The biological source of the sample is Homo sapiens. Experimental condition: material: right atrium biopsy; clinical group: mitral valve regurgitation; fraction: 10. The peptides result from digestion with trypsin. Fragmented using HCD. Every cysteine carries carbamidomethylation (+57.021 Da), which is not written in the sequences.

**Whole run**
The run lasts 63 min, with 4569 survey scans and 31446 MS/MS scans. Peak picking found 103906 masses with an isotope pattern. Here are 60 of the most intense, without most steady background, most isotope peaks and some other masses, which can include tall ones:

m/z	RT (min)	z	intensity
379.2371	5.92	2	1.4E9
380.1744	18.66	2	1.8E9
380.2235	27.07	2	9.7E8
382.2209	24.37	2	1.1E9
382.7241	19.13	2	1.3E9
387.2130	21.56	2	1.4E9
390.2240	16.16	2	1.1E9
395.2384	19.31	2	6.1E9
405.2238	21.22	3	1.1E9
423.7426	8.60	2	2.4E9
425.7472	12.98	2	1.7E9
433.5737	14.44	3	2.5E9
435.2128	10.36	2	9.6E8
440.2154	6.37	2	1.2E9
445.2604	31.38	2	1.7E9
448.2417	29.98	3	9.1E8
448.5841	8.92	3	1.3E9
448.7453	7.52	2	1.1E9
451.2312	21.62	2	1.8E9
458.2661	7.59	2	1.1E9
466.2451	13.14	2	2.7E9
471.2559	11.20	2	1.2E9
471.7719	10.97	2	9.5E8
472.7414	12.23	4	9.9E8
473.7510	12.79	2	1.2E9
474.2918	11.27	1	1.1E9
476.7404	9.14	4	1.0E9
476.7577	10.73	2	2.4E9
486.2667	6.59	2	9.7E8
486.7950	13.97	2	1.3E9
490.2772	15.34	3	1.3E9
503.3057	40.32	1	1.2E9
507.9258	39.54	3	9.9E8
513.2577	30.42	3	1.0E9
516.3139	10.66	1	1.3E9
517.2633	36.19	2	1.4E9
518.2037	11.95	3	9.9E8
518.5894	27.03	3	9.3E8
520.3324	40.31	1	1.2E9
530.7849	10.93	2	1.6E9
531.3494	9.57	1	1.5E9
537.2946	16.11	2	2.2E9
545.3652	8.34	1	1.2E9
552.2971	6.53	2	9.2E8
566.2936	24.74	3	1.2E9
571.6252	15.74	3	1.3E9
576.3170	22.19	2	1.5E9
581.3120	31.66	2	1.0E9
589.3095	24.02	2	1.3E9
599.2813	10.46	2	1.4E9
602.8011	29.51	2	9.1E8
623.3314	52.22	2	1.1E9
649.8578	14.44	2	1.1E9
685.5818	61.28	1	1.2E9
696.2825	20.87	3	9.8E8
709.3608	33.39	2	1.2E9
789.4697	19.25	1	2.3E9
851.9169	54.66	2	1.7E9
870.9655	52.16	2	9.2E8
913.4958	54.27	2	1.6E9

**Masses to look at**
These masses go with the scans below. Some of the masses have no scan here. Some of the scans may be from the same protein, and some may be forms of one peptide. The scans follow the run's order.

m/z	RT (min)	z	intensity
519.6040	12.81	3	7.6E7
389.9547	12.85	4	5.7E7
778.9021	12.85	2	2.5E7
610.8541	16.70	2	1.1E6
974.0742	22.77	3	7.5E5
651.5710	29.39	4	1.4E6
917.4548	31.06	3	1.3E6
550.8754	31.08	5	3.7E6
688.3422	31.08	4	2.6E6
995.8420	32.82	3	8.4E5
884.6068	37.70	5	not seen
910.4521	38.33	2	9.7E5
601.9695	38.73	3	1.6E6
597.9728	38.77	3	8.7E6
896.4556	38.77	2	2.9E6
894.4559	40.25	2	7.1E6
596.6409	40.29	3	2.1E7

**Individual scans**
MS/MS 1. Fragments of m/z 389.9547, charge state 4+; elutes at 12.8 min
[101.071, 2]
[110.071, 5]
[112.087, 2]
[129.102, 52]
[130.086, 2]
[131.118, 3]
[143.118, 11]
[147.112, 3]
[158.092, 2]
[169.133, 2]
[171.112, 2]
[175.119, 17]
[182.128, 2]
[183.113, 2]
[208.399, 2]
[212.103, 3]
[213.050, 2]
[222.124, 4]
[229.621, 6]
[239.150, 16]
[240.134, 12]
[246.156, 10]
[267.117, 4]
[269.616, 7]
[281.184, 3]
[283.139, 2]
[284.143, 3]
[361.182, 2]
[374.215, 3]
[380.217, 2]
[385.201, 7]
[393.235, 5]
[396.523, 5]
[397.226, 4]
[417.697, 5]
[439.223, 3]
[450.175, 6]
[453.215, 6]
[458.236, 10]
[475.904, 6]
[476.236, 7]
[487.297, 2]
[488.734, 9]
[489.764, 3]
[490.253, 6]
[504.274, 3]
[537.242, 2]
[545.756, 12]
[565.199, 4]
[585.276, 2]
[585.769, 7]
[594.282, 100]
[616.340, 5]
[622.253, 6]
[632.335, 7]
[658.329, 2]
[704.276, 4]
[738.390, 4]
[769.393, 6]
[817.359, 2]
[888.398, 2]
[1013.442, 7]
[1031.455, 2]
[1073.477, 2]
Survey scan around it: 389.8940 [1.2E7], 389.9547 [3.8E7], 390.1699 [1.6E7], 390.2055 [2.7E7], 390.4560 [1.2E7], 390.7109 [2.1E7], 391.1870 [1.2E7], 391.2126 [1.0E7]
Ranking:
* LQKPNAAIRDCDR, very strong, 99%
Peak assignments:
[101.071, 2] (imm(Q))
[110.071, 5] (?)
[112.087, 2] (imm(R-NH3))
[129.102, 52] (?)
[130.086, 2] (?)
[131.118, 3] (?)
[143.118, 11] (?)
[147.112, 3] (?)
[158.092, 2] (y1-NH3)
[169.133, 2] (?)
[171.112, 2] (?)
[175.119, 17] (y1)
[182.128, 2] (?)
[183.113, 2] (?)
[208.399, 2] (?)
[212.103, 3] (int. PN)
[213.050, 2] (?)
[222.124, 4] (?)
[229.621, 6] (?)
[239.150, 16] (?)
[240.134, 12] (?)
[246.156, 10] (?)
[267.117, 4] (?)
[269.616, 7] (?)
[281.184, 3] (?)
[283.139, 2] (int. PNA)
[284.143, 3] (?)
[361.182, 2] (?)
[374.215, 3] (?)
[380.217, 2] (?)
[385.201, 7] (?)
[393.235, 5] (?)
[396.523, 5] (y10^3+)
[397.226, 4] (?)
[417.697, 5] (y6^2+)
[439.223, 3] (y11^3+)
[450.175, 6] (y3)
[453.215, 6] (y7^2+)
[458.236, 10] (?)
[475.904, 6] (?)
[476.236, 7] (?)
[487.297, 2] (?)
[488.734, 9] (y8^2+)
[489.764, 3] (?)
[490.253, 6] (?)
[504.274, 3] (?)
[537.242, 2] (y9-NH3^2+)
[545.756, 12] (y9^2+)
[565.199, 4] (y4)
[585.276, 2] (y10-H2O^2+)
[585.769, 7] (y10-NH3^2+)
[594.282, 100] (y10^2+)
[616.340, 5] (?)
[622.253, 6] (?)
[632.335, 7] (?)
[658.329, 2] (y11^2+)
[704.276, 4] (y5-NH3)
[738.390, 4] (?)
[769.393, 6] (?)
[817.359, 2] (y6-NH3)
[888.398, 2] (y7-NH3)
[1013.442, 7] (?)
[1031.455, 2] (?)
[1073.477, 2] (y9-NH3)

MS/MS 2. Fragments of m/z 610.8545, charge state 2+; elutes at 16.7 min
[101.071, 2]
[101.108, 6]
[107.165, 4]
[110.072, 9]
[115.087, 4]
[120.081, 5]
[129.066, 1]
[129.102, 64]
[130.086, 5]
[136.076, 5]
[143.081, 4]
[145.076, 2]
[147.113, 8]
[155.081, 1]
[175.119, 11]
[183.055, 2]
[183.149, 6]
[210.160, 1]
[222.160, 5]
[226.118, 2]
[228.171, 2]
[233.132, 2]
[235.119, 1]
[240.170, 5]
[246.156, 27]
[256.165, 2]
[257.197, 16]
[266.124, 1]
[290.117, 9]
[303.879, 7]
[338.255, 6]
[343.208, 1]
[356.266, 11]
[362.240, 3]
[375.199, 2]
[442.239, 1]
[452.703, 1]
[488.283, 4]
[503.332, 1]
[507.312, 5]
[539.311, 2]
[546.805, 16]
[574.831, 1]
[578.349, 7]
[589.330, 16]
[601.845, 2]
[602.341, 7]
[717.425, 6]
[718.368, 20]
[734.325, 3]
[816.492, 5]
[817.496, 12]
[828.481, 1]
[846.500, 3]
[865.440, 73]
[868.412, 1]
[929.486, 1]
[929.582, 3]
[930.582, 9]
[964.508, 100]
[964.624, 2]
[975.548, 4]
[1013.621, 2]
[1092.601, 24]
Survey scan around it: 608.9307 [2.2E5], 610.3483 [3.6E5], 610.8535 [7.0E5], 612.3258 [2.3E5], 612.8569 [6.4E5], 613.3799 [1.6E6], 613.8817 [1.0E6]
Ranking:
* KKVFETLEAR, very strong, 99%
Peak assignments:
[101.071, 2] (?)
[101.108, 6] (a1)
[107.165, 4] (?)
[110.072, 9] (?)
[115.087, 4] (?)
[120.081, 5] (imm(F))
[129.066, 1] (?)
[129.102, 64] (?)
[130.086, 5] (?)
[136.076, 5] (?)
[143.081, 4] (?)
[145.076, 2] (?)
[147.113, 8] (?)
[155.081, 1] (?)
[175.119, 11] (y1)
[183.055, 2] (?)
[183.149, 6] (?)
[210.160, 1] (?)
[222.160, 5] (?)
[226.118, 2] (?)
[228.171, 2] (int. KV)
[233.132, 2] (?)
[235.119, 1] (?)
[240.170, 5] (b2-NH3)
[246.156, 27] (y2)
[256.165, 2] (?)
[257.197, 16] (b2)
[266.124, 1] (?)
[290.117, 9] (?)
[303.879, 7] (?)
[338.255, 6] (b3-H2O)
[343.208, 1] (?)
[356.266, 11] (b3)
[362.240, 3] (?)
[375.199, 2] (y3)
[442.239, 1] (?)
[452.703, 1] (?)
[488.283, 4] (y4)
[503.332, 1] (b4)
[507.312, 5] (?)
[539.311, 2] (?)
[546.805, 16] (y9^2+)
[574.831, 1] (?)
[578.349, 7] (?)
[589.330, 16] (y5)
[601.845, 2] (precursor-H2O^2+)
[602.341, 7] (precursor-NH3^2+)
[717.425, 6] (?)
[718.368, 20] (y6)
[734.325, 3] (?)
[816.492, 5] (?)
[817.496, 12] (?)
[828.481, 1] (?)
[846.500, 3] (b7)
[865.440, 73] (y7)
[868.412, 1] (?)
[929.486, 1] (?)
[929.582, 3] (?)
[930.582, 9] (?)
[964.508, 100] (y8)
[964.624, 2] (?)
[975.548, 4] (b8)
[1013.621, 2] (?)
[1092.601, 24] (y9)
Probable second peptide in the scan: AAM[Oxidation]IVNQLSKK, charge 2, m/z 609.85; its peaks: b2 143.081, y1 147.113, b3 290.117, y3 362.240, y6 717.425, y7 816.492, y8 929.582

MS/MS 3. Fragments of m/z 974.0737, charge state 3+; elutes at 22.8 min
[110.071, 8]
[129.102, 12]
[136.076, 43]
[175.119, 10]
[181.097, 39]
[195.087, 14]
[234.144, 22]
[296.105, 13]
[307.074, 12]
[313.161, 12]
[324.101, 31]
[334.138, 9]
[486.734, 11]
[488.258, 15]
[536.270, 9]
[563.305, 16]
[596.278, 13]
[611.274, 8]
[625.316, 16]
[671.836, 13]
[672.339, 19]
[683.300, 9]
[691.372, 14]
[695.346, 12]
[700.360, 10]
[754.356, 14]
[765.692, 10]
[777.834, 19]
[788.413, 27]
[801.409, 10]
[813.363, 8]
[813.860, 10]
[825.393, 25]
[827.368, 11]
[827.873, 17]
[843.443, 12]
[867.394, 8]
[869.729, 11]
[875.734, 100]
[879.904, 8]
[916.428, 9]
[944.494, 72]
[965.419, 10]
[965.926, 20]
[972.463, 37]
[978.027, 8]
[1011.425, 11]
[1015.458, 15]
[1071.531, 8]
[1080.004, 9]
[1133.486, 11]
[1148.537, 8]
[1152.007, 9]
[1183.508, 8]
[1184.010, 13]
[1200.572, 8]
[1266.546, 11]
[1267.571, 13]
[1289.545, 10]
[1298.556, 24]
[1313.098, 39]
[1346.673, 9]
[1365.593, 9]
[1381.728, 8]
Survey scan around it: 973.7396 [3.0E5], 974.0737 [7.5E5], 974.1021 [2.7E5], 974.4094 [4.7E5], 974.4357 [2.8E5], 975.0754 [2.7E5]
Ranking:
* YCTETSGVHGDSPYGSGTM[Oxidation]DTHSLESK picked at isotope +1, strong, 90%
Peak assignments:
[110.071, 8] (imm(H))
[129.102, 12] (y1-H2O)
[136.076, 43] (imm(Y))
[175.119, 10] (?)
[181.097, 39] (?)
[195.087, 14] (?)
[234.144, 22] (y2)
[296.105, 13] (a2)
[307.074, 12] (?)
[313.161, 12] (?)
[324.101, 31] (b2)
[334.138, 9] (?)
[486.734, 11] (?)
[488.258, 15] (?)
[536.270, 9] (?)
[563.305, 16] (y5)
[596.278, 13] (?)
[611.274, 8] (y11^2+)
[625.316, 16] (?)
[671.836, 13] (?)
[672.339, 19] (?)
[683.300, 9] (y13^2+)
[691.372, 14] (?)
[695.346, 12] (?)
[700.360, 10] (y6)
[754.356, 14] (?)
[765.692, 10] (?)
[777.834, 19] (?)
[788.413, 27] (?)
[801.409, 10] (y7)
[813.363, 8] (y15^2+)
[813.860, 10] (y15^2+ isotope)
[825.393, 25] (?)
[827.368, 11] (?)
[827.873, 17] (?)
[843.443, 12] (?)
[867.394, 8] (?)
[869.729, 11] (?)
[875.734, 100] (?)
[879.904, 8] (?)
[916.428, 9] (y8)
[944.494, 72] (?)
[965.419, 10] (?)
[965.926, 20] (?)
[972.463, 37] (?)
[978.027, 8] (?)
[1011.425, 11] (y19^2+)
[1015.458, 15] (?)
[1071.531, 8] (?)
[1080.004, 9] (?)
[1133.486, 11] (?)
[1148.537, 8] (?)
[1152.007, 9] (?)
[1183.508, 8] (y23^2+)
[1184.010, 13] (y23^2+ isotope)
[1200.572, 8] (?)
[1266.546, 11] (?)
[1267.571, 13] (?)
[1289.545, 10] (y25-H2O^2+)
[1298.556, 24] (y25^2+)
[1313.098, 39] (?)
[1346.673, 9] (?)
[1365.593, 9] (y13)
[1381.728, 8] (?)

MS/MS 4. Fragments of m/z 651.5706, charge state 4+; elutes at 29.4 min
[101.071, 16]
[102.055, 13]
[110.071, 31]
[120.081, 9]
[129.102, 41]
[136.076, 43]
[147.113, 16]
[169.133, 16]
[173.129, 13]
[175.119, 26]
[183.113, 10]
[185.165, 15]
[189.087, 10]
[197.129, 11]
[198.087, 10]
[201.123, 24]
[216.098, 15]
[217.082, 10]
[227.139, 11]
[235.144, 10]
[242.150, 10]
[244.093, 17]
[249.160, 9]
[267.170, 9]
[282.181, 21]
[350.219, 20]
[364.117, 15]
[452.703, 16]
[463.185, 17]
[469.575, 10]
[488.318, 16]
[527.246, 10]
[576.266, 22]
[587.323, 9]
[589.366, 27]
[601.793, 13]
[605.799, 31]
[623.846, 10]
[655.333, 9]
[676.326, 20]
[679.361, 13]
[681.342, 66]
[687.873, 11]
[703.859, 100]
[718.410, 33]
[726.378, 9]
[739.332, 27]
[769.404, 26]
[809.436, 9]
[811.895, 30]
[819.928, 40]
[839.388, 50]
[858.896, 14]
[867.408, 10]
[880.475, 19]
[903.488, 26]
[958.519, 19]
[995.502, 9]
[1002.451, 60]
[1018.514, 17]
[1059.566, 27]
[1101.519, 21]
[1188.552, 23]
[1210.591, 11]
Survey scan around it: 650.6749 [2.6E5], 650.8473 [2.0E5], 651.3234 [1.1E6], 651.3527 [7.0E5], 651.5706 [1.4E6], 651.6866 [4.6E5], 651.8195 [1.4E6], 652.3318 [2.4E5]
Ranking:
* SEM[Oxidation]VLYIQSEPVSQDAKPTGHNR picked at isotope +1, very strong, 99%
Peak assignments:
[101.071, 16] (imm(Q))
[102.055, 13] (imm(E))
[110.071, 31] (imm(H))
[120.081, 9] (?)
[129.102, 41] (?)
[136.076, 43] (imm(Y))
[147.113, 16] (?)
[169.133, 16] (?)
[173.129, 13] (?)
[175.119, 26] (y1)
[183.113, 10] (?)
[185.165, 15] (?)
[189.087, 10] (a2)
[197.129, 11] (?)
[198.087, 10] (?)
[201.123, 24] (?)
[216.098, 15] (?)
[217.082, 10] (b2)
[227.139, 11] (?)
[235.144, 10] (?)
[242.150, 10] (?)
[244.093, 17] (?)
[249.160, 9] (?)
[267.170, 9] (?)
[282.181, 21] (?)
[350.219, 20] (?)
[364.117, 15] (b3)
[452.703, 16] (?)
[463.185, 17] (b4)
[469.575, 10] (y13^3+)
[488.318, 16] (?)
[527.246, 10] (int. PVSQD)
[576.266, 22] (b5)
[587.323, 9] (?)
[589.366, 27] (?)
[601.793, 13] (?)
[605.799, 31] (y11^2+)
[623.846, 10] (?)
[655.333, 9] (y12^2+)
[676.326, 20] (?)
[679.361, 13] (?)
[681.342, 66] (y6)
[687.873, 11] (?)
[703.859, 100] (y13^2+)
[718.410, 33] (?)
[726.378, 9] (?)
[739.332, 27] (b6)
[769.404, 26] (?)
[809.436, 9] (y7)
[811.895, 30] (y15^2+)
[819.928, 40] (?)
[839.388, 50] (?)
[858.896, 14] (?)
[867.408, 10] (y16-NH3^2+)
[880.475, 19] (y8)
[903.488, 26] (?)
[958.519, 19] (?)
[995.502, 9] (y9)
[1002.451, 60] (?)
[1018.514, 17] (?)
[1059.566, 27] (?)
[1101.519, 21] (?)
[1188.552, 23] (?)
[1210.591, 11] (y11)

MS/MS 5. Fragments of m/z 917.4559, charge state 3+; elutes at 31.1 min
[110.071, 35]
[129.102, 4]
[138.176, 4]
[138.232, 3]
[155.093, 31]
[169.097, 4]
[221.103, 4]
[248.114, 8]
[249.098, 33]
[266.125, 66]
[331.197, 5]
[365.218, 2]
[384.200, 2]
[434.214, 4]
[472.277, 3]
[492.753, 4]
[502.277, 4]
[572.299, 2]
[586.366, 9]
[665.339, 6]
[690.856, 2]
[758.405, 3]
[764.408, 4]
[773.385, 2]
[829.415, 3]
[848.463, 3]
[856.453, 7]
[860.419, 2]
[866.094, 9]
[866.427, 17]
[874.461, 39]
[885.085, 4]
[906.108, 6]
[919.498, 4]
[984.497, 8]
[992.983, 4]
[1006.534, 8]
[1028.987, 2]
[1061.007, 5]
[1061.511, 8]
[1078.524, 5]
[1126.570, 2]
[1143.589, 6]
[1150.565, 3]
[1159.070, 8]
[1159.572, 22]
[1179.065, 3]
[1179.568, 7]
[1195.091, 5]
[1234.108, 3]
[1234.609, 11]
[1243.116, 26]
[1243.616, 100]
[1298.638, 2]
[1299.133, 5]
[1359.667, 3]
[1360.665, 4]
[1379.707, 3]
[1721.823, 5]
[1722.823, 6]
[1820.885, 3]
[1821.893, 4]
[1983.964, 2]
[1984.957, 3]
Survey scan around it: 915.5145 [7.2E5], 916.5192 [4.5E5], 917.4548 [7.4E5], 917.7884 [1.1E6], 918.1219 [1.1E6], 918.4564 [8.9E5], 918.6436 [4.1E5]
Ranking:
* HQPAPVHYVSFQSEHSAFDRVPSK, very strong, 99%
Peak assignments:
[110.071, 35] (imm(H))
[129.102, 4] (y1-H2O)
[138.176, 4] (?)
[138.232, 3] (?)
[155.093, 31] (?)
[169.097, 4] (int. PA)
[221.103, 4] (?)
[248.114, 8] (b2-H2O)
[249.098, 33] (b2-NH3)
[266.125, 66] (b2)
[331.197, 5] (y3)
[365.218, 2] (int. PAPV)
[384.200, 2] (b7^2+)
[434.214, 4] (b4)
[472.277, 3] (?)
[492.753, 4] (?)
[502.277, 4] (int. PAPVH)
[572.299, 2] (y10^2+)
[586.366, 9] (y5)
[665.339, 6] (int. PAPVHY)
[690.856, 2] (?)
[758.405, 3] (?)
[764.408, 4] (?)
[773.385, 2] (?)
[829.415, 3] (?)
[848.463, 3] (y7)
[856.453, 7] (?)
[860.419, 2] (?)
[866.094, 9] (?)
[866.427, 17] (?)
[874.461, 39] (?)
[885.085, 4] (?)
[906.108, 6] (?)
[919.498, 4] (y8)
[984.497, 8] (?)
[992.983, 4] (?)
[1006.534, 8] (y9)
[1028.987, 2] (?)
[1061.007, 5] (y18^2+)
[1061.511, 8] (y18^2+ isotope)
[1078.524, 5] (?)
[1126.570, 2] (y10-NH3)
[1143.589, 6] (y10)
[1150.565, 3] (y20-NH3^2+)
[1159.070, 8] (y20^2+)
[1159.572, 22] (y20^2+ isotope)
[1179.065, 3] (?)
[1179.568, 7] (?)
[1195.091, 5] (?)
[1234.108, 3] (y22-H2O^2+)
[1234.609, 11] (y22-NH3^2+)
[1243.116, 26] (y22^2+)
[1243.616, 100] (?)
[1298.638, 2] (y23-NH3^2+)
[1299.133, 5] (y23-NH3^2+ isotope)
[1359.667, 3] (y12)
[1360.665, 4] (y12 isotope)
[1379.707, 3] (?)
[1721.823, 5] (y15)
[1722.823, 6] (y15 isotope)
[1820.885, 3] (y16)
[1821.893, 4] (y16 isotope)
[1983.964, 2] (y17)
[1984.957, 3] (y17 isotope)

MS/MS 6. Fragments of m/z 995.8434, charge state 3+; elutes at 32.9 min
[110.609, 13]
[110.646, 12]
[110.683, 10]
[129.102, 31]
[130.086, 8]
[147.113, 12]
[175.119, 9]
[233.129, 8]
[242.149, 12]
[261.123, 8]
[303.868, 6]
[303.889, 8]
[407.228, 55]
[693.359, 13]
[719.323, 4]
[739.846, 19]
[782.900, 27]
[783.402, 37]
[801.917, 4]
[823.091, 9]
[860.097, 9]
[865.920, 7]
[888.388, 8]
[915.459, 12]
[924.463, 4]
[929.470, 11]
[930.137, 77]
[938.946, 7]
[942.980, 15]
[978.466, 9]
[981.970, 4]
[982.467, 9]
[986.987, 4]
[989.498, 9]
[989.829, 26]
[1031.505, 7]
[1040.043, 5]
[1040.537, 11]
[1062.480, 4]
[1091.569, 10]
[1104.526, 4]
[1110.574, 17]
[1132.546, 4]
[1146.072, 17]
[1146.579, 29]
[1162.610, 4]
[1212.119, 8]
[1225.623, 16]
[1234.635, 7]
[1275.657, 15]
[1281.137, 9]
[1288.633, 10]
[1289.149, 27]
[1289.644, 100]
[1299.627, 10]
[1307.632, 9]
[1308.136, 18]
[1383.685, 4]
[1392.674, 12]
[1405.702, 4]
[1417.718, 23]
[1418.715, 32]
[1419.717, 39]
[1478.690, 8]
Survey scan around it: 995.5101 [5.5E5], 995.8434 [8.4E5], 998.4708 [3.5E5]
Ranking:
* LQKPNAAIRDCDRAIEINPDSAQPYK picked at isotope +2, strong, 90%
Peak assignments:
[110.609, 13] (?)
[110.646, 12] (?)
[110.683, 10] (?)
[129.102, 31] (y1-H2O)
[130.086, 8] (y1-NH3)
[147.113, 12] (y1)
[175.119, 9] (?)
[233.129, 8] (?)
[242.149, 12] (b2)
[261.123, 8] (?)
[303.868, 6] (?)
[303.889, 8] (?)
[407.228, 55] (y3)
[693.359, 13] (y6)
[719.323, 4] (?)
[739.846, 19] (?)
[782.900, 27] (?)
[783.402, 37] (?)
[801.917, 4] (?)
[823.091, 9] (?)
[860.097, 9] (?)
[865.920, 7] (?)
[888.388, 8] (?)
[915.459, 12] (?)
[924.463, 4] (?)
[929.470, 11] (?)
[930.137, 77] (?)
[938.946, 7] (y16^2+)
[942.980, 15] (?)
[978.466, 9] (?)
[981.970, 4] (?)
[982.467, 9] (?)
[986.987, 4] (?)
[989.498, 9] (precursor-NH3^3+)
[989.829, 26] (precursor-NH3^3+ isotope)
[1031.505, 7] (?)
[1040.043, 5] (b18^2+)
[1040.537, 11] (b18^2+ isotope)
[1062.480, 4] (?)
[1091.569, 10] (?)
[1104.526, 4] (?)
[1110.574, 17] (?)
[1132.546, 4] (y10)
[1146.072, 17] (b20^2+)
[1146.579, 29] (b20^2+ isotope)
[1162.610, 4] (?)
[1212.119, 8] (?)
[1225.623, 16] (?)
[1234.635, 7] (?)
[1275.657, 15] (?)
[1281.137, 9] (?)
[1288.633, 10] (?)
[1289.149, 27] (b23^2+)
[1289.644, 100] (b23^2+ isotope)
[1299.627, 10] (?)
[1307.632, 9] (y23^2+)
[1308.136, 18] (y23^2+ isotope)
[1383.685, 4] (?)
[1392.674, 12] (?)
[1405.702, 4] (?)
[1417.718, 23] (?)
[1418.715, 32] (?)
[1419.717, 39] (?)
[1478.690, 8] (?)

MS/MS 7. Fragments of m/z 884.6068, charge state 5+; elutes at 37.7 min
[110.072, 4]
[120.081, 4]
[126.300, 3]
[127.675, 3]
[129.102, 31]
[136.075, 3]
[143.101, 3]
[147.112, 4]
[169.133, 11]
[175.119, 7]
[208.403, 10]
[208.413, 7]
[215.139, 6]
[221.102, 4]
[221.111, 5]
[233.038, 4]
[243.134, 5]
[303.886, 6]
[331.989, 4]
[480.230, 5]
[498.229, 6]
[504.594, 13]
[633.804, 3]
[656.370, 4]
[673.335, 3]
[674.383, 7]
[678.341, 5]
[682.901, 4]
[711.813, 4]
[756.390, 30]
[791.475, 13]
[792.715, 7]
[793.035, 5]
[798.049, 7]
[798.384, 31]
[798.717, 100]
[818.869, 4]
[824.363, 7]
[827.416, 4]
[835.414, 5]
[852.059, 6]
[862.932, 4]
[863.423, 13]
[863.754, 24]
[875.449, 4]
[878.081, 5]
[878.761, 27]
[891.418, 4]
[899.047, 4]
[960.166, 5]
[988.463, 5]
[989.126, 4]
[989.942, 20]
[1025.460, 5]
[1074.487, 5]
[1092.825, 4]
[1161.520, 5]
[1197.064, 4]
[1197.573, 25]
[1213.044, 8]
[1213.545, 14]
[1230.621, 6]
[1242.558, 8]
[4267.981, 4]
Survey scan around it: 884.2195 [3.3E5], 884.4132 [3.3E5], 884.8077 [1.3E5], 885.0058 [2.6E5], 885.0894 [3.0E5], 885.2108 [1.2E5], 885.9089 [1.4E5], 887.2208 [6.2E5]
Ranking: no reliable match

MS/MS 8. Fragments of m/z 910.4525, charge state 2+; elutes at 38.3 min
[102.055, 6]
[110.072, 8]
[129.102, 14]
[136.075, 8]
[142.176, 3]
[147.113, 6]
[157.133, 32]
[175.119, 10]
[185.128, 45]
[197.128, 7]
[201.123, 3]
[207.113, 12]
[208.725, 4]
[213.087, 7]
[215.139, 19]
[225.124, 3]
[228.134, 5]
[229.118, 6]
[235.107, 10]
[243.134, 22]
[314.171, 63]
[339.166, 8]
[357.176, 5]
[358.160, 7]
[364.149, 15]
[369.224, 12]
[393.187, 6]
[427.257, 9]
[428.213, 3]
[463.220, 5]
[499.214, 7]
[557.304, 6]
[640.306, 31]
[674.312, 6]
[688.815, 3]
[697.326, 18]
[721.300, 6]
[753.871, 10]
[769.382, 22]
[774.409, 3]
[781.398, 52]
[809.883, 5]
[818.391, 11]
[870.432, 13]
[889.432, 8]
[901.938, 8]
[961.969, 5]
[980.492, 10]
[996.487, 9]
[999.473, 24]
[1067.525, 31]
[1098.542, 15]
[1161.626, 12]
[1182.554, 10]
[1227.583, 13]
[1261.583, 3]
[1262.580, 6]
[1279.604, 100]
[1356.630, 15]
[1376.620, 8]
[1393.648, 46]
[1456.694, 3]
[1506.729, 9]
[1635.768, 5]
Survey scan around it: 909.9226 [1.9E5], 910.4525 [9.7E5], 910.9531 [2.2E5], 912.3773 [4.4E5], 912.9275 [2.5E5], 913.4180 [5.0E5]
Ranking:
* AIEINPDSAQPYKW[Dioxidation]R, strong, 90%
Peak assignments:
[102.055, 6] (imm(E))
[110.072, 8] (?)
[129.102, 14] (?)
[136.075, 8] (imm(Y))
[142.176, 3] (?)
[147.113, 6] (?)
[157.133, 32] (a2)
[175.119, 10] (y1)
[185.128, 45] (b2)
[197.128, 7] (?)
[201.123, 3] (?)
[207.113, 12] (?)
[208.725, 4] (?)
[213.087, 7] (int. PD)
[215.139, 19] (int. IE-CO)
[225.124, 3] (int. IE-H2O)
[228.134, 5] (int. IN)
[229.118, 6] (?)
[235.107, 10] (?)
[243.134, 22] (int. IE)
[314.171, 63] (b3)
[339.166, 8] (int. EIN-H2O)
[357.176, 5] (int. EIN)
[358.160, 7] (?)
[364.149, 15] (?)
[369.224, 12] (?)
[393.187, 6] (y2)
[427.257, 9] (b4)
[428.213, 3] (?)
[463.220, 5] (?)
[499.214, 7] (int. PDSAQ)
[557.304, 6] (?)
[640.306, 31] (y10^2+)
[674.312, 6] (?)
[688.815, 3] (y11-NH3^2+)
[697.326, 18] (y11^2+)
[721.300, 6] (?)
[753.871, 10] (y12^2+)
[769.382, 22] (?)
[774.409, 3] (?)
[781.398, 52] (y5)
[809.883, 5] (y13-NH3^2+)
[818.391, 11] (y13^2+)
[870.432, 13] (?)
[889.432, 8] (?)
[901.938, 8] (precursor-NH3^2+)
[961.969, 5] (?)
[980.492, 10] (y7)
[996.487, 9] (?)
[999.473, 24] (?)
[1067.525, 31] (y8)
[1098.542, 15] (?)
[1161.626, 12] (?)
[1182.554, 10] (y9)
[1227.583, 13] (?)
[1261.583, 3] (y10-H2O)
[1262.580, 6] (y10-NH3)
[1279.604, 100] (y10)
[1356.630, 15] (?)
[1376.620, 8] (y11-NH3)
[1393.648, 46] (y11)
[1456.694, 3] (?)
[1506.729, 9] (y12)
[1635.768, 5] (y13)

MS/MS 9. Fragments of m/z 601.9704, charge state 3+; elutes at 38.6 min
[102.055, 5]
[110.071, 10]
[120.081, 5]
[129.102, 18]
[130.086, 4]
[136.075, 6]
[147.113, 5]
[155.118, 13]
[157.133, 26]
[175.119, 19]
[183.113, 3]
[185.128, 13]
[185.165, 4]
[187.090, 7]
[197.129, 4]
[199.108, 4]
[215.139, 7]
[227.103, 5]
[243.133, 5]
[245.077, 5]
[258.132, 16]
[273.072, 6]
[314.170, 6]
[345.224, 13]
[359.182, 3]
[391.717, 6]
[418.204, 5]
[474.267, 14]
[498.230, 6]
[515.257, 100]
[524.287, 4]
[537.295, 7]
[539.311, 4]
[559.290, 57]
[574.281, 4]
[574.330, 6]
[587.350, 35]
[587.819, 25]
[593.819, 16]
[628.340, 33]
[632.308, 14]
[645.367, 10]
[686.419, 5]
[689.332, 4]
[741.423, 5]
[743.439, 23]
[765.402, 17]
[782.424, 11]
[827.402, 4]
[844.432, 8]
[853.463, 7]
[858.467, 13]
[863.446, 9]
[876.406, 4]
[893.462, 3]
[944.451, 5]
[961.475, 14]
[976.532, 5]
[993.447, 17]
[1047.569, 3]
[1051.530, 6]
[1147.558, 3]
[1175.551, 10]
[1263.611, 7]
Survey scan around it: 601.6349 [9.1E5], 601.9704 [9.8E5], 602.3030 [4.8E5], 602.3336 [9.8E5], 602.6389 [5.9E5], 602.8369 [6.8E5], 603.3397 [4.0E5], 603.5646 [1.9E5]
Relative to scan 8, the neutral mass is about 16.00 Da lighter. The peaks in common include scan 8's b2, b3 and y1. Moved by the same mass, divided by the ion's charge: that scan's y5 to 765.402, y8 to 1051.530, y10 to 1263.611, y10^2+ to 632.308, y11^2+ to 689.332.
Ranking:
* AIEINPDSAQPYKW[Oxidation]R, moderate, 70%
* something unlisted, very weak, 30%
Peak assignments:
[102.055, 5] (imm(E))
[110.071, 10] (?)
[120.081, 5] (?)
[129.102, 18] (?)
[130.086, 4] (?)
[136.075, 6] (imm(Y))
[147.113, 5] (?)
[155.118, 13] (?)
[157.133, 26] (a2)
[175.119, 19] (y1)
[183.113, 3] (?)
[185.128, 13] (b2)
[185.165, 4] (?)
[187.090, 7] (?)
[197.129, 4] (?)
[199.108, 4] (?)
[215.139, 7] (?)
[227.103, 5] (?)
[243.133, 5] (?)
[245.077, 5] (?)
[258.132, 16] (?)
[273.072, 6] (?)
[314.170, 6] (b3)
[345.224, 13] (?)
[359.182, 3] (y2-H2O)
[391.717, 6] (?)
[418.204, 5] (?)
[474.267, 14] (?)
[498.230, 6] (?)
[515.257, 100] (?)
[524.287, 4] (?)
[537.295, 7] (?)
[539.311, 4] (?)
[559.290, 57] (?)
[574.281, 4] (?)
[574.330, 6] (?)
[587.350, 35] (?)
[587.819, 25] (?)
[593.819, 16] (?)
[628.340, 33] (?)
[632.308, 14] (y10^2+)
[645.367, 10] (?)
[686.419, 5] (?)
[689.332, 4] (y11^2+)
[741.423, 5] (?)
[743.439, 23] (?)
[765.402, 17] (y5)
[782.424, 11] (?)
[827.402, 4] (?)
[844.432, 8] (?)
[853.463, 7] (?)
[858.467, 13] (?)
[863.446, 9] (?)
[876.406, 4] (?)
[893.462, 3] (y6)
[944.451, 5] (?)
[961.475, 14] (?)
[976.532, 5] (?)
[993.447, 17] (?)
[1047.569, 3] (?)
[1051.530, 6] (y8)
[1147.558, 3] (?)
[1175.551, 10] (?)
[1263.611, 7] (y10)

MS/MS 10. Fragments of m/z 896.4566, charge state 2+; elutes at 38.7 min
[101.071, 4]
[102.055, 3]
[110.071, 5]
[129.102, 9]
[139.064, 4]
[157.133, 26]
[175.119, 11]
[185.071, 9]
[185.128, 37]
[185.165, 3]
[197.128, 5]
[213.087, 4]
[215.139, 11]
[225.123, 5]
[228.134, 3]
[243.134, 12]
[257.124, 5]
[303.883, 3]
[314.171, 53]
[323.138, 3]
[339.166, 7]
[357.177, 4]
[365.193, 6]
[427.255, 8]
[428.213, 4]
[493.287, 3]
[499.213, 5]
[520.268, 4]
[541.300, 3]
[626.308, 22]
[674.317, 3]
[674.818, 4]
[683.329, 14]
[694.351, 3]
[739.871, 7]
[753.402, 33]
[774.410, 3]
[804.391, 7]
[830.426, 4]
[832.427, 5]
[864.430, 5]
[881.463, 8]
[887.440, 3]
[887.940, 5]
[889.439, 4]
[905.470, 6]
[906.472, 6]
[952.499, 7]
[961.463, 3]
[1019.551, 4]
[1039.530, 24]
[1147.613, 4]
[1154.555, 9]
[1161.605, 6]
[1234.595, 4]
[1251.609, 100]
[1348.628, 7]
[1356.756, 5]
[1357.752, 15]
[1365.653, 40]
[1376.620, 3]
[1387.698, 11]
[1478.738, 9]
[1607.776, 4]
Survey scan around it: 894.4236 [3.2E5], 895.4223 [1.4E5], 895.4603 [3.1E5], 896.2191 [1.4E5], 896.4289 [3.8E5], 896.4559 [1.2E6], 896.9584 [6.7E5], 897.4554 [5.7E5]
Against scan 8, the neutral mass is about 27.99 Da lighter. Recurring here: scan 8's b2, b3, b4 and y1. Moved by the same mass: that scan's y2 to 365.193, y5 to 753.402, y7 to 952.499, y8 to 1039.530, y9 to 1154.555.
Ranking:
* AIEINPDSAQPYKW[Trp->Kynurenin]R, strong, 90%
Peak assignments:
[101.071, 4] (imm(Q))
[102.055, 3] (imm(E))
[110.071, 5] (?)
[129.102, 9] (?)
[139.064, 4] (?)
[157.133, 26] (a2)
[175.119, 11] (y1)
[185.071, 9] (?)
[185.128, 37] (b2)
[185.165, 3] (?)
[197.128, 5] (?)
[213.087, 4] (int. PD)
[215.139, 11] (int. IE-CO)
[225.123, 5] (int. IE-H2O)
[228.134, 3] (int. IN)
[243.134, 12] (int. IE)
[257.124, 5] (?)
[303.883, 3] (?)
[314.171, 53] (b3)
[323.138, 3] (?)
[339.166, 7] (int. EIN-H2O)
[357.177, 4] (int. EIN)
[365.193, 6] (y2)
[427.255, 8] (b4)
[428.213, 4] (?)
[493.287, 3] (y3)
[499.213, 5] (int. PDSAQ)
[520.268, 4] (y8^2+)
[541.300, 3] (b5)
[626.308, 22] (y10^2+)
[674.317, 3] (?)
[674.818, 4] (y11-NH3^2+)
[683.329, 14] (y11^2+)
[694.351, 3] (?)
[739.871, 7] (y12^2+)
[753.402, 33] (y5)
[774.410, 3] (?)
[804.391, 7] (y13^2+)
[830.426, 4] (?)
[832.427, 5] (?)
[864.430, 5] (y6-NH3)
[881.463, 8] (y6)
[887.440, 3] (precursor-H2O^2+)
[887.940, 5] (precursor-NH3^2+)
[889.439, 4] (?)
[905.470, 6] (?)
[906.472, 6] (?)
[952.499, 7] (y7)
[961.463, 3] (?)
[1019.551, 4] (?)
[1039.530, 24] (y8)
[1147.613, 4] (?)
[1154.555, 9] (y9)
[1161.605, 6] (?)
[1234.595, 4] (?)
[1251.609, 100] (y10)
[1348.628, 7] (y11-NH3)
[1356.756, 5] (?)
[1357.752, 15] (?)
[1365.653, 40] (y11)
[1376.620, 3] (?)
[1387.698, 11] (?)
[1478.738, 9] (y12)
[1607.776, 4] (y13)

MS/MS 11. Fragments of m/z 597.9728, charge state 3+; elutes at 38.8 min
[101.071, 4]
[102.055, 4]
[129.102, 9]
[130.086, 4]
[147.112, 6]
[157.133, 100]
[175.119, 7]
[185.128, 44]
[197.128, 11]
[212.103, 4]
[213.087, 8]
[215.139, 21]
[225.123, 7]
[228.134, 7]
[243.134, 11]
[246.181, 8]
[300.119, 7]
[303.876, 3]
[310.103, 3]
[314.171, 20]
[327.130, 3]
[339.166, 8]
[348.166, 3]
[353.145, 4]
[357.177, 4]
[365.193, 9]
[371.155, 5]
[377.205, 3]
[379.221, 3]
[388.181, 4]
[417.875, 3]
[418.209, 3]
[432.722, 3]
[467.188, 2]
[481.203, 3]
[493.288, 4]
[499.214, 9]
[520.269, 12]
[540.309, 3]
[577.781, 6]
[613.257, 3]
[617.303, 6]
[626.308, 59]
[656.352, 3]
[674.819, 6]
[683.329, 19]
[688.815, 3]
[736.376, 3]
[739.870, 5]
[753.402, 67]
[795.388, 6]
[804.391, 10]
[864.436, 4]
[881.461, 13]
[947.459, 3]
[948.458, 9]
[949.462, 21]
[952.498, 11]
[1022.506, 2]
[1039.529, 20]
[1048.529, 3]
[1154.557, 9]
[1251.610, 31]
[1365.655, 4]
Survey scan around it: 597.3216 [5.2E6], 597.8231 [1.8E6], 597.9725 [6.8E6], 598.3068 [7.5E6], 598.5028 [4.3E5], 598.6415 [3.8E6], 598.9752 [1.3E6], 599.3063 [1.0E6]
The same neutral mass as scan 10, at another charge and at about the same time. Recurring here: that scan's y8^2+, y9, y10, y10^2+, y11, y11^2+, y12^2+ and y13^2+.
Ranking:
* AIEINPDSAQPYKW[Trp->Kynurenin]R, strong, 90%
Peak assignments:
[101.071, 4] (imm(Q))
[102.055, 4] (imm(E))
[129.102, 9] (?)
[130.086, 4] (?)
[147.112, 6] (?)
[157.133, 100] (a2)
[175.119, 7] (y1)
[185.128, 44] (b2)
[197.128, 11] (?)
[212.103, 4] (int. NP)
[213.087, 8] (int. PD)
[215.139, 21] (int. IE-CO)
[225.123, 7] (int. IE-H2O)
[228.134, 7] (int. IN)
[243.134, 11] (int. IE)
[246.181, 8] (?)
[300.119, 7] (int. PDS)
[303.876, 3] (?)
[310.103, 3] (?)
[314.171, 20] (b3)
[327.130, 3] (int. NPD)
[339.166, 8] (int. EIN-H2O)
[348.166, 3] (y2-NH3)
[353.145, 4] (?)
[357.177, 4] (int. EIN)
[365.193, 9] (y2)
[371.155, 5] (int. PDSA)
[377.205, 3] (y5^2+)
[379.221, 3] (?)
[388.181, 4] (?)
[417.875, 3] (?)
[418.209, 3] (?)
[432.722, 3] (y6-NH3^2+)
[467.188, 2] (?)
[481.203, 3] (?)
[493.288, 4] (y3)
[499.214, 9] (int. PDSAQ)
[520.269, 12] (y8^2+)
[540.309, 3] (?)
[577.781, 6] (y9^2+)
[613.257, 3] (?)
[617.303, 6] (y10-H2O^2+)
[626.308, 59] (y10^2+)
[656.352, 3] (y4)
[674.819, 6] (y11-NH3^2+)
[683.329, 19] (y11^2+)
[688.815, 3] (?)
[736.376, 3] (y5-NH3)
[739.870, 5] (y12^2+)
[753.402, 67] (y5)
[795.388, 6] (y13-H2O^2+)
[804.391, 10] (y13^2+)
[864.436, 4] (y6-NH3)
[881.461, 13] (y6)
[947.459, 3] (?)
[948.458, 9] (?)
[949.462, 21] (?)
[952.498, 11] (y7)
[1022.506, 2] (y8-NH3)
[1039.529, 20] (y8)
[1048.529, 3] (?)
[1154.557, 9] (y9)
[1251.610, 31] (y10)
[1365.655, 4] (y11)

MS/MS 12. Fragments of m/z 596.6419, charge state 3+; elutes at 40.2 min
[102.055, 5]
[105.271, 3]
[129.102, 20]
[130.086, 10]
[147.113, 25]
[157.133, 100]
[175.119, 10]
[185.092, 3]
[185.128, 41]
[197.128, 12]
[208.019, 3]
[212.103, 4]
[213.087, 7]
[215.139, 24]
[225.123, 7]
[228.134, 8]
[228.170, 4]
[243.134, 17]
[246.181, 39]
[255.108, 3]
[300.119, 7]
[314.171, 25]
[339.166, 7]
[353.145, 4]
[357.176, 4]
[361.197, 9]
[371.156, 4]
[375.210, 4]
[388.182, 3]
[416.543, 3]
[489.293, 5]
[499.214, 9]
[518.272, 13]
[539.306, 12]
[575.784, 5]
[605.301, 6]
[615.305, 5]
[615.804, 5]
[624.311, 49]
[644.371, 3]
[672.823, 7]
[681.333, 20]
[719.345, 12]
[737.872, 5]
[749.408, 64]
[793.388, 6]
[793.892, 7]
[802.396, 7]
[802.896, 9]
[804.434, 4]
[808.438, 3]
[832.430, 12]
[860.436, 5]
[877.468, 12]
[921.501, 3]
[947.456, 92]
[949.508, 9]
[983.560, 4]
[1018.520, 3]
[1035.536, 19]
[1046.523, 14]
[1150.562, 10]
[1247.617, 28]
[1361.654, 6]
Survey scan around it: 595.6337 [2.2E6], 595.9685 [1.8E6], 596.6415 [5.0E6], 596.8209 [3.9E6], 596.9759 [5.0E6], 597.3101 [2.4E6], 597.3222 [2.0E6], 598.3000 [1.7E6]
Relative to scan 11, this peptide measures about 3.99 Da lighter. The peaks in common include that scan's b2, b3 and y1. Shifted by that mass, divided by the ion's charge: scan 11's y2 to 361.197, y3 to 489.293, y5 to 749.408, y5^2+ to 375.210, y6 to 877.468.
Ranking:
* AIEINPDSAQPYKWR, very strong, 99%
Peak assignments:
[102.055, 5] (imm(E))
[105.271, 3] (?)
[129.102, 20] (?)
[130.086, 10] (?)
[147.113, 25] (?)
[157.133, 100] (a2)
[175.119, 10] (y1)
[185.092, 3] (int. PD-CO)
[185.128, 41] (b2)
[197.128, 12] (?)
[208.019, 3] (?)
[212.103, 4] (int. NP)
[213.087, 7] (int. PD)
[215.139, 24] (int. IE-CO)
[225.123, 7] (int. IE-H2O)
[228.134, 8] (int. IN)
[228.170, 4] (?)
[243.134, 17] (int. IE)
[246.181, 39] (?)
[255.108, 3] (?)
[300.119, 7] (int. PDS)
[314.171, 25] (b3)
[339.166, 7] (int. EIN-H2O)
[353.145, 4] (?)
[357.176, 4] (int. EIN)
[361.197, 9] (y2)
[371.156, 4] (int. PDSA)
[375.210, 4] (y5^2+)
[388.182, 3] (?)
[416.543, 3] (?)
[489.293, 5] (y3)
[499.214, 9] (int. PDSAQ)
[518.272, 13] (y8^2+)
[539.306, 12] (?)
[575.784, 5] (y9^2+)
[605.301, 6] (?)
[615.305, 5] (y10-H2O^2+)
[615.804, 5] (y10-NH3^2+)
[624.311, 49] (y10^2+)
[644.371, 3] (?)
[672.823, 7] (y11-NH3^2+)
[681.333, 20] (y11^2+)
[719.345, 12] (?)
[737.872, 5] (y12^2+)
[749.408, 64] (y5)
[793.388, 6] (y13-H2O^2+)
[793.892, 7] (y13-H2O^2+ isotope)
[802.396, 7] (y13^2+)
[802.896, 9] (y13^2+ isotope)
[804.434, 4] (?)
[808.438, 3] (?)
[832.430, 12] (?)
[860.436, 5] (y6-NH3)
[877.468, 12] (y6)
[921.501, 3] (?)
[947.456, 92] (?)
[949.508, 9] (?)
[983.560, 4] (?)
[1018.520, 3] (?)
[1035.536, 19] (y8)
[1046.523, 14] (?)
[1150.562, 10] (y9)
[1247.617, 28] (y10)
[1361.654, 6] (y11)
Probable second peptide in the scan: DRFSVNLDVK, charge 2, m/z 596.82; its peaks: y1 147.113, y2 246.181, b5 605.301, b6 719.345, b7 832.430, y8 921.501, b8 947.456, b9 1046.523

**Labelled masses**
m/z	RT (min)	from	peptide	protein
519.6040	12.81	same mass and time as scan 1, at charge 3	LQKPNAAIRDCDR	ST13 (or a close relative)
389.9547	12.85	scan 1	LQKPNAAIRDCDR	ST13 (or a close relative)
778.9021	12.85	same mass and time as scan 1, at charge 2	LQKPNAAIRDCDR	ST13 (or a close relative)
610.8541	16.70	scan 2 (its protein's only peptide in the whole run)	KKVFETLEAR	NFKB1 (rests on one peptide)
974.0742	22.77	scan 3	YCTETSGVHGDSPYGSGTM[Oxidation]DTHSLESK picked at isotope +1	SVIL
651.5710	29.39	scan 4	SEM[Oxidation]VLYIQSEPVSQDAKPTGHNR picked at isotope +1	SVIL
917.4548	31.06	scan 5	HQPAPVHYVSFQSEHSAFDRVPSK	SVIL
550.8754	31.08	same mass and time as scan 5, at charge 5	HQPAPVHYVSFQSEHSAFDRVPSK	SVIL
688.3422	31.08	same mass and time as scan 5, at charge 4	HQPAPVHYVSFQSEHSAFDRVPSK	SVIL
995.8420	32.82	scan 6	LQKPNAAIRDCDRAIEINPDSAQPYK picked at isotope +2	ST13 (or a close relative)
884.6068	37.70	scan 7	not assigned	-
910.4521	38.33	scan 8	AIEINPDSAQPYKW[Dioxidation]R	ST13 (or a close relative)
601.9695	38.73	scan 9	AIEINPDSAQPYKW[Oxidation]R (uncertain)	ST13 (or a close relative), if the peptide is right
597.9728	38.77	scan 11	AIEINPDSAQPYKW[Trp->Kynurenin]R	ST13 (or a close relative)
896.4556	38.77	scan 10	AIEINPDSAQPYKW[Trp->Kynurenin]R	ST13 (or a close relative)
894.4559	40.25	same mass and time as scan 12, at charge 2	AIEINPDSAQPYKWR	ST13 (or a close relative)
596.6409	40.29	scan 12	AIEINPDSAQPYKWR	ST13 (or a close relative)

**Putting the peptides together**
- Scans 1, 6, 8, 10, 11 and 12: 3 peptides of Hsc70-interacting protein (ST13, P50502). These scans cover residues 161-188 of its 369 residues. Each could also come from a close relative. Scan 9 may belong here too.
- Scans 3, 4 and 5: 3 peptides of Supervillin (SVIL, O95425). These scans cover residues 75-101, 332-355 and 513-535 of its 2214 residues.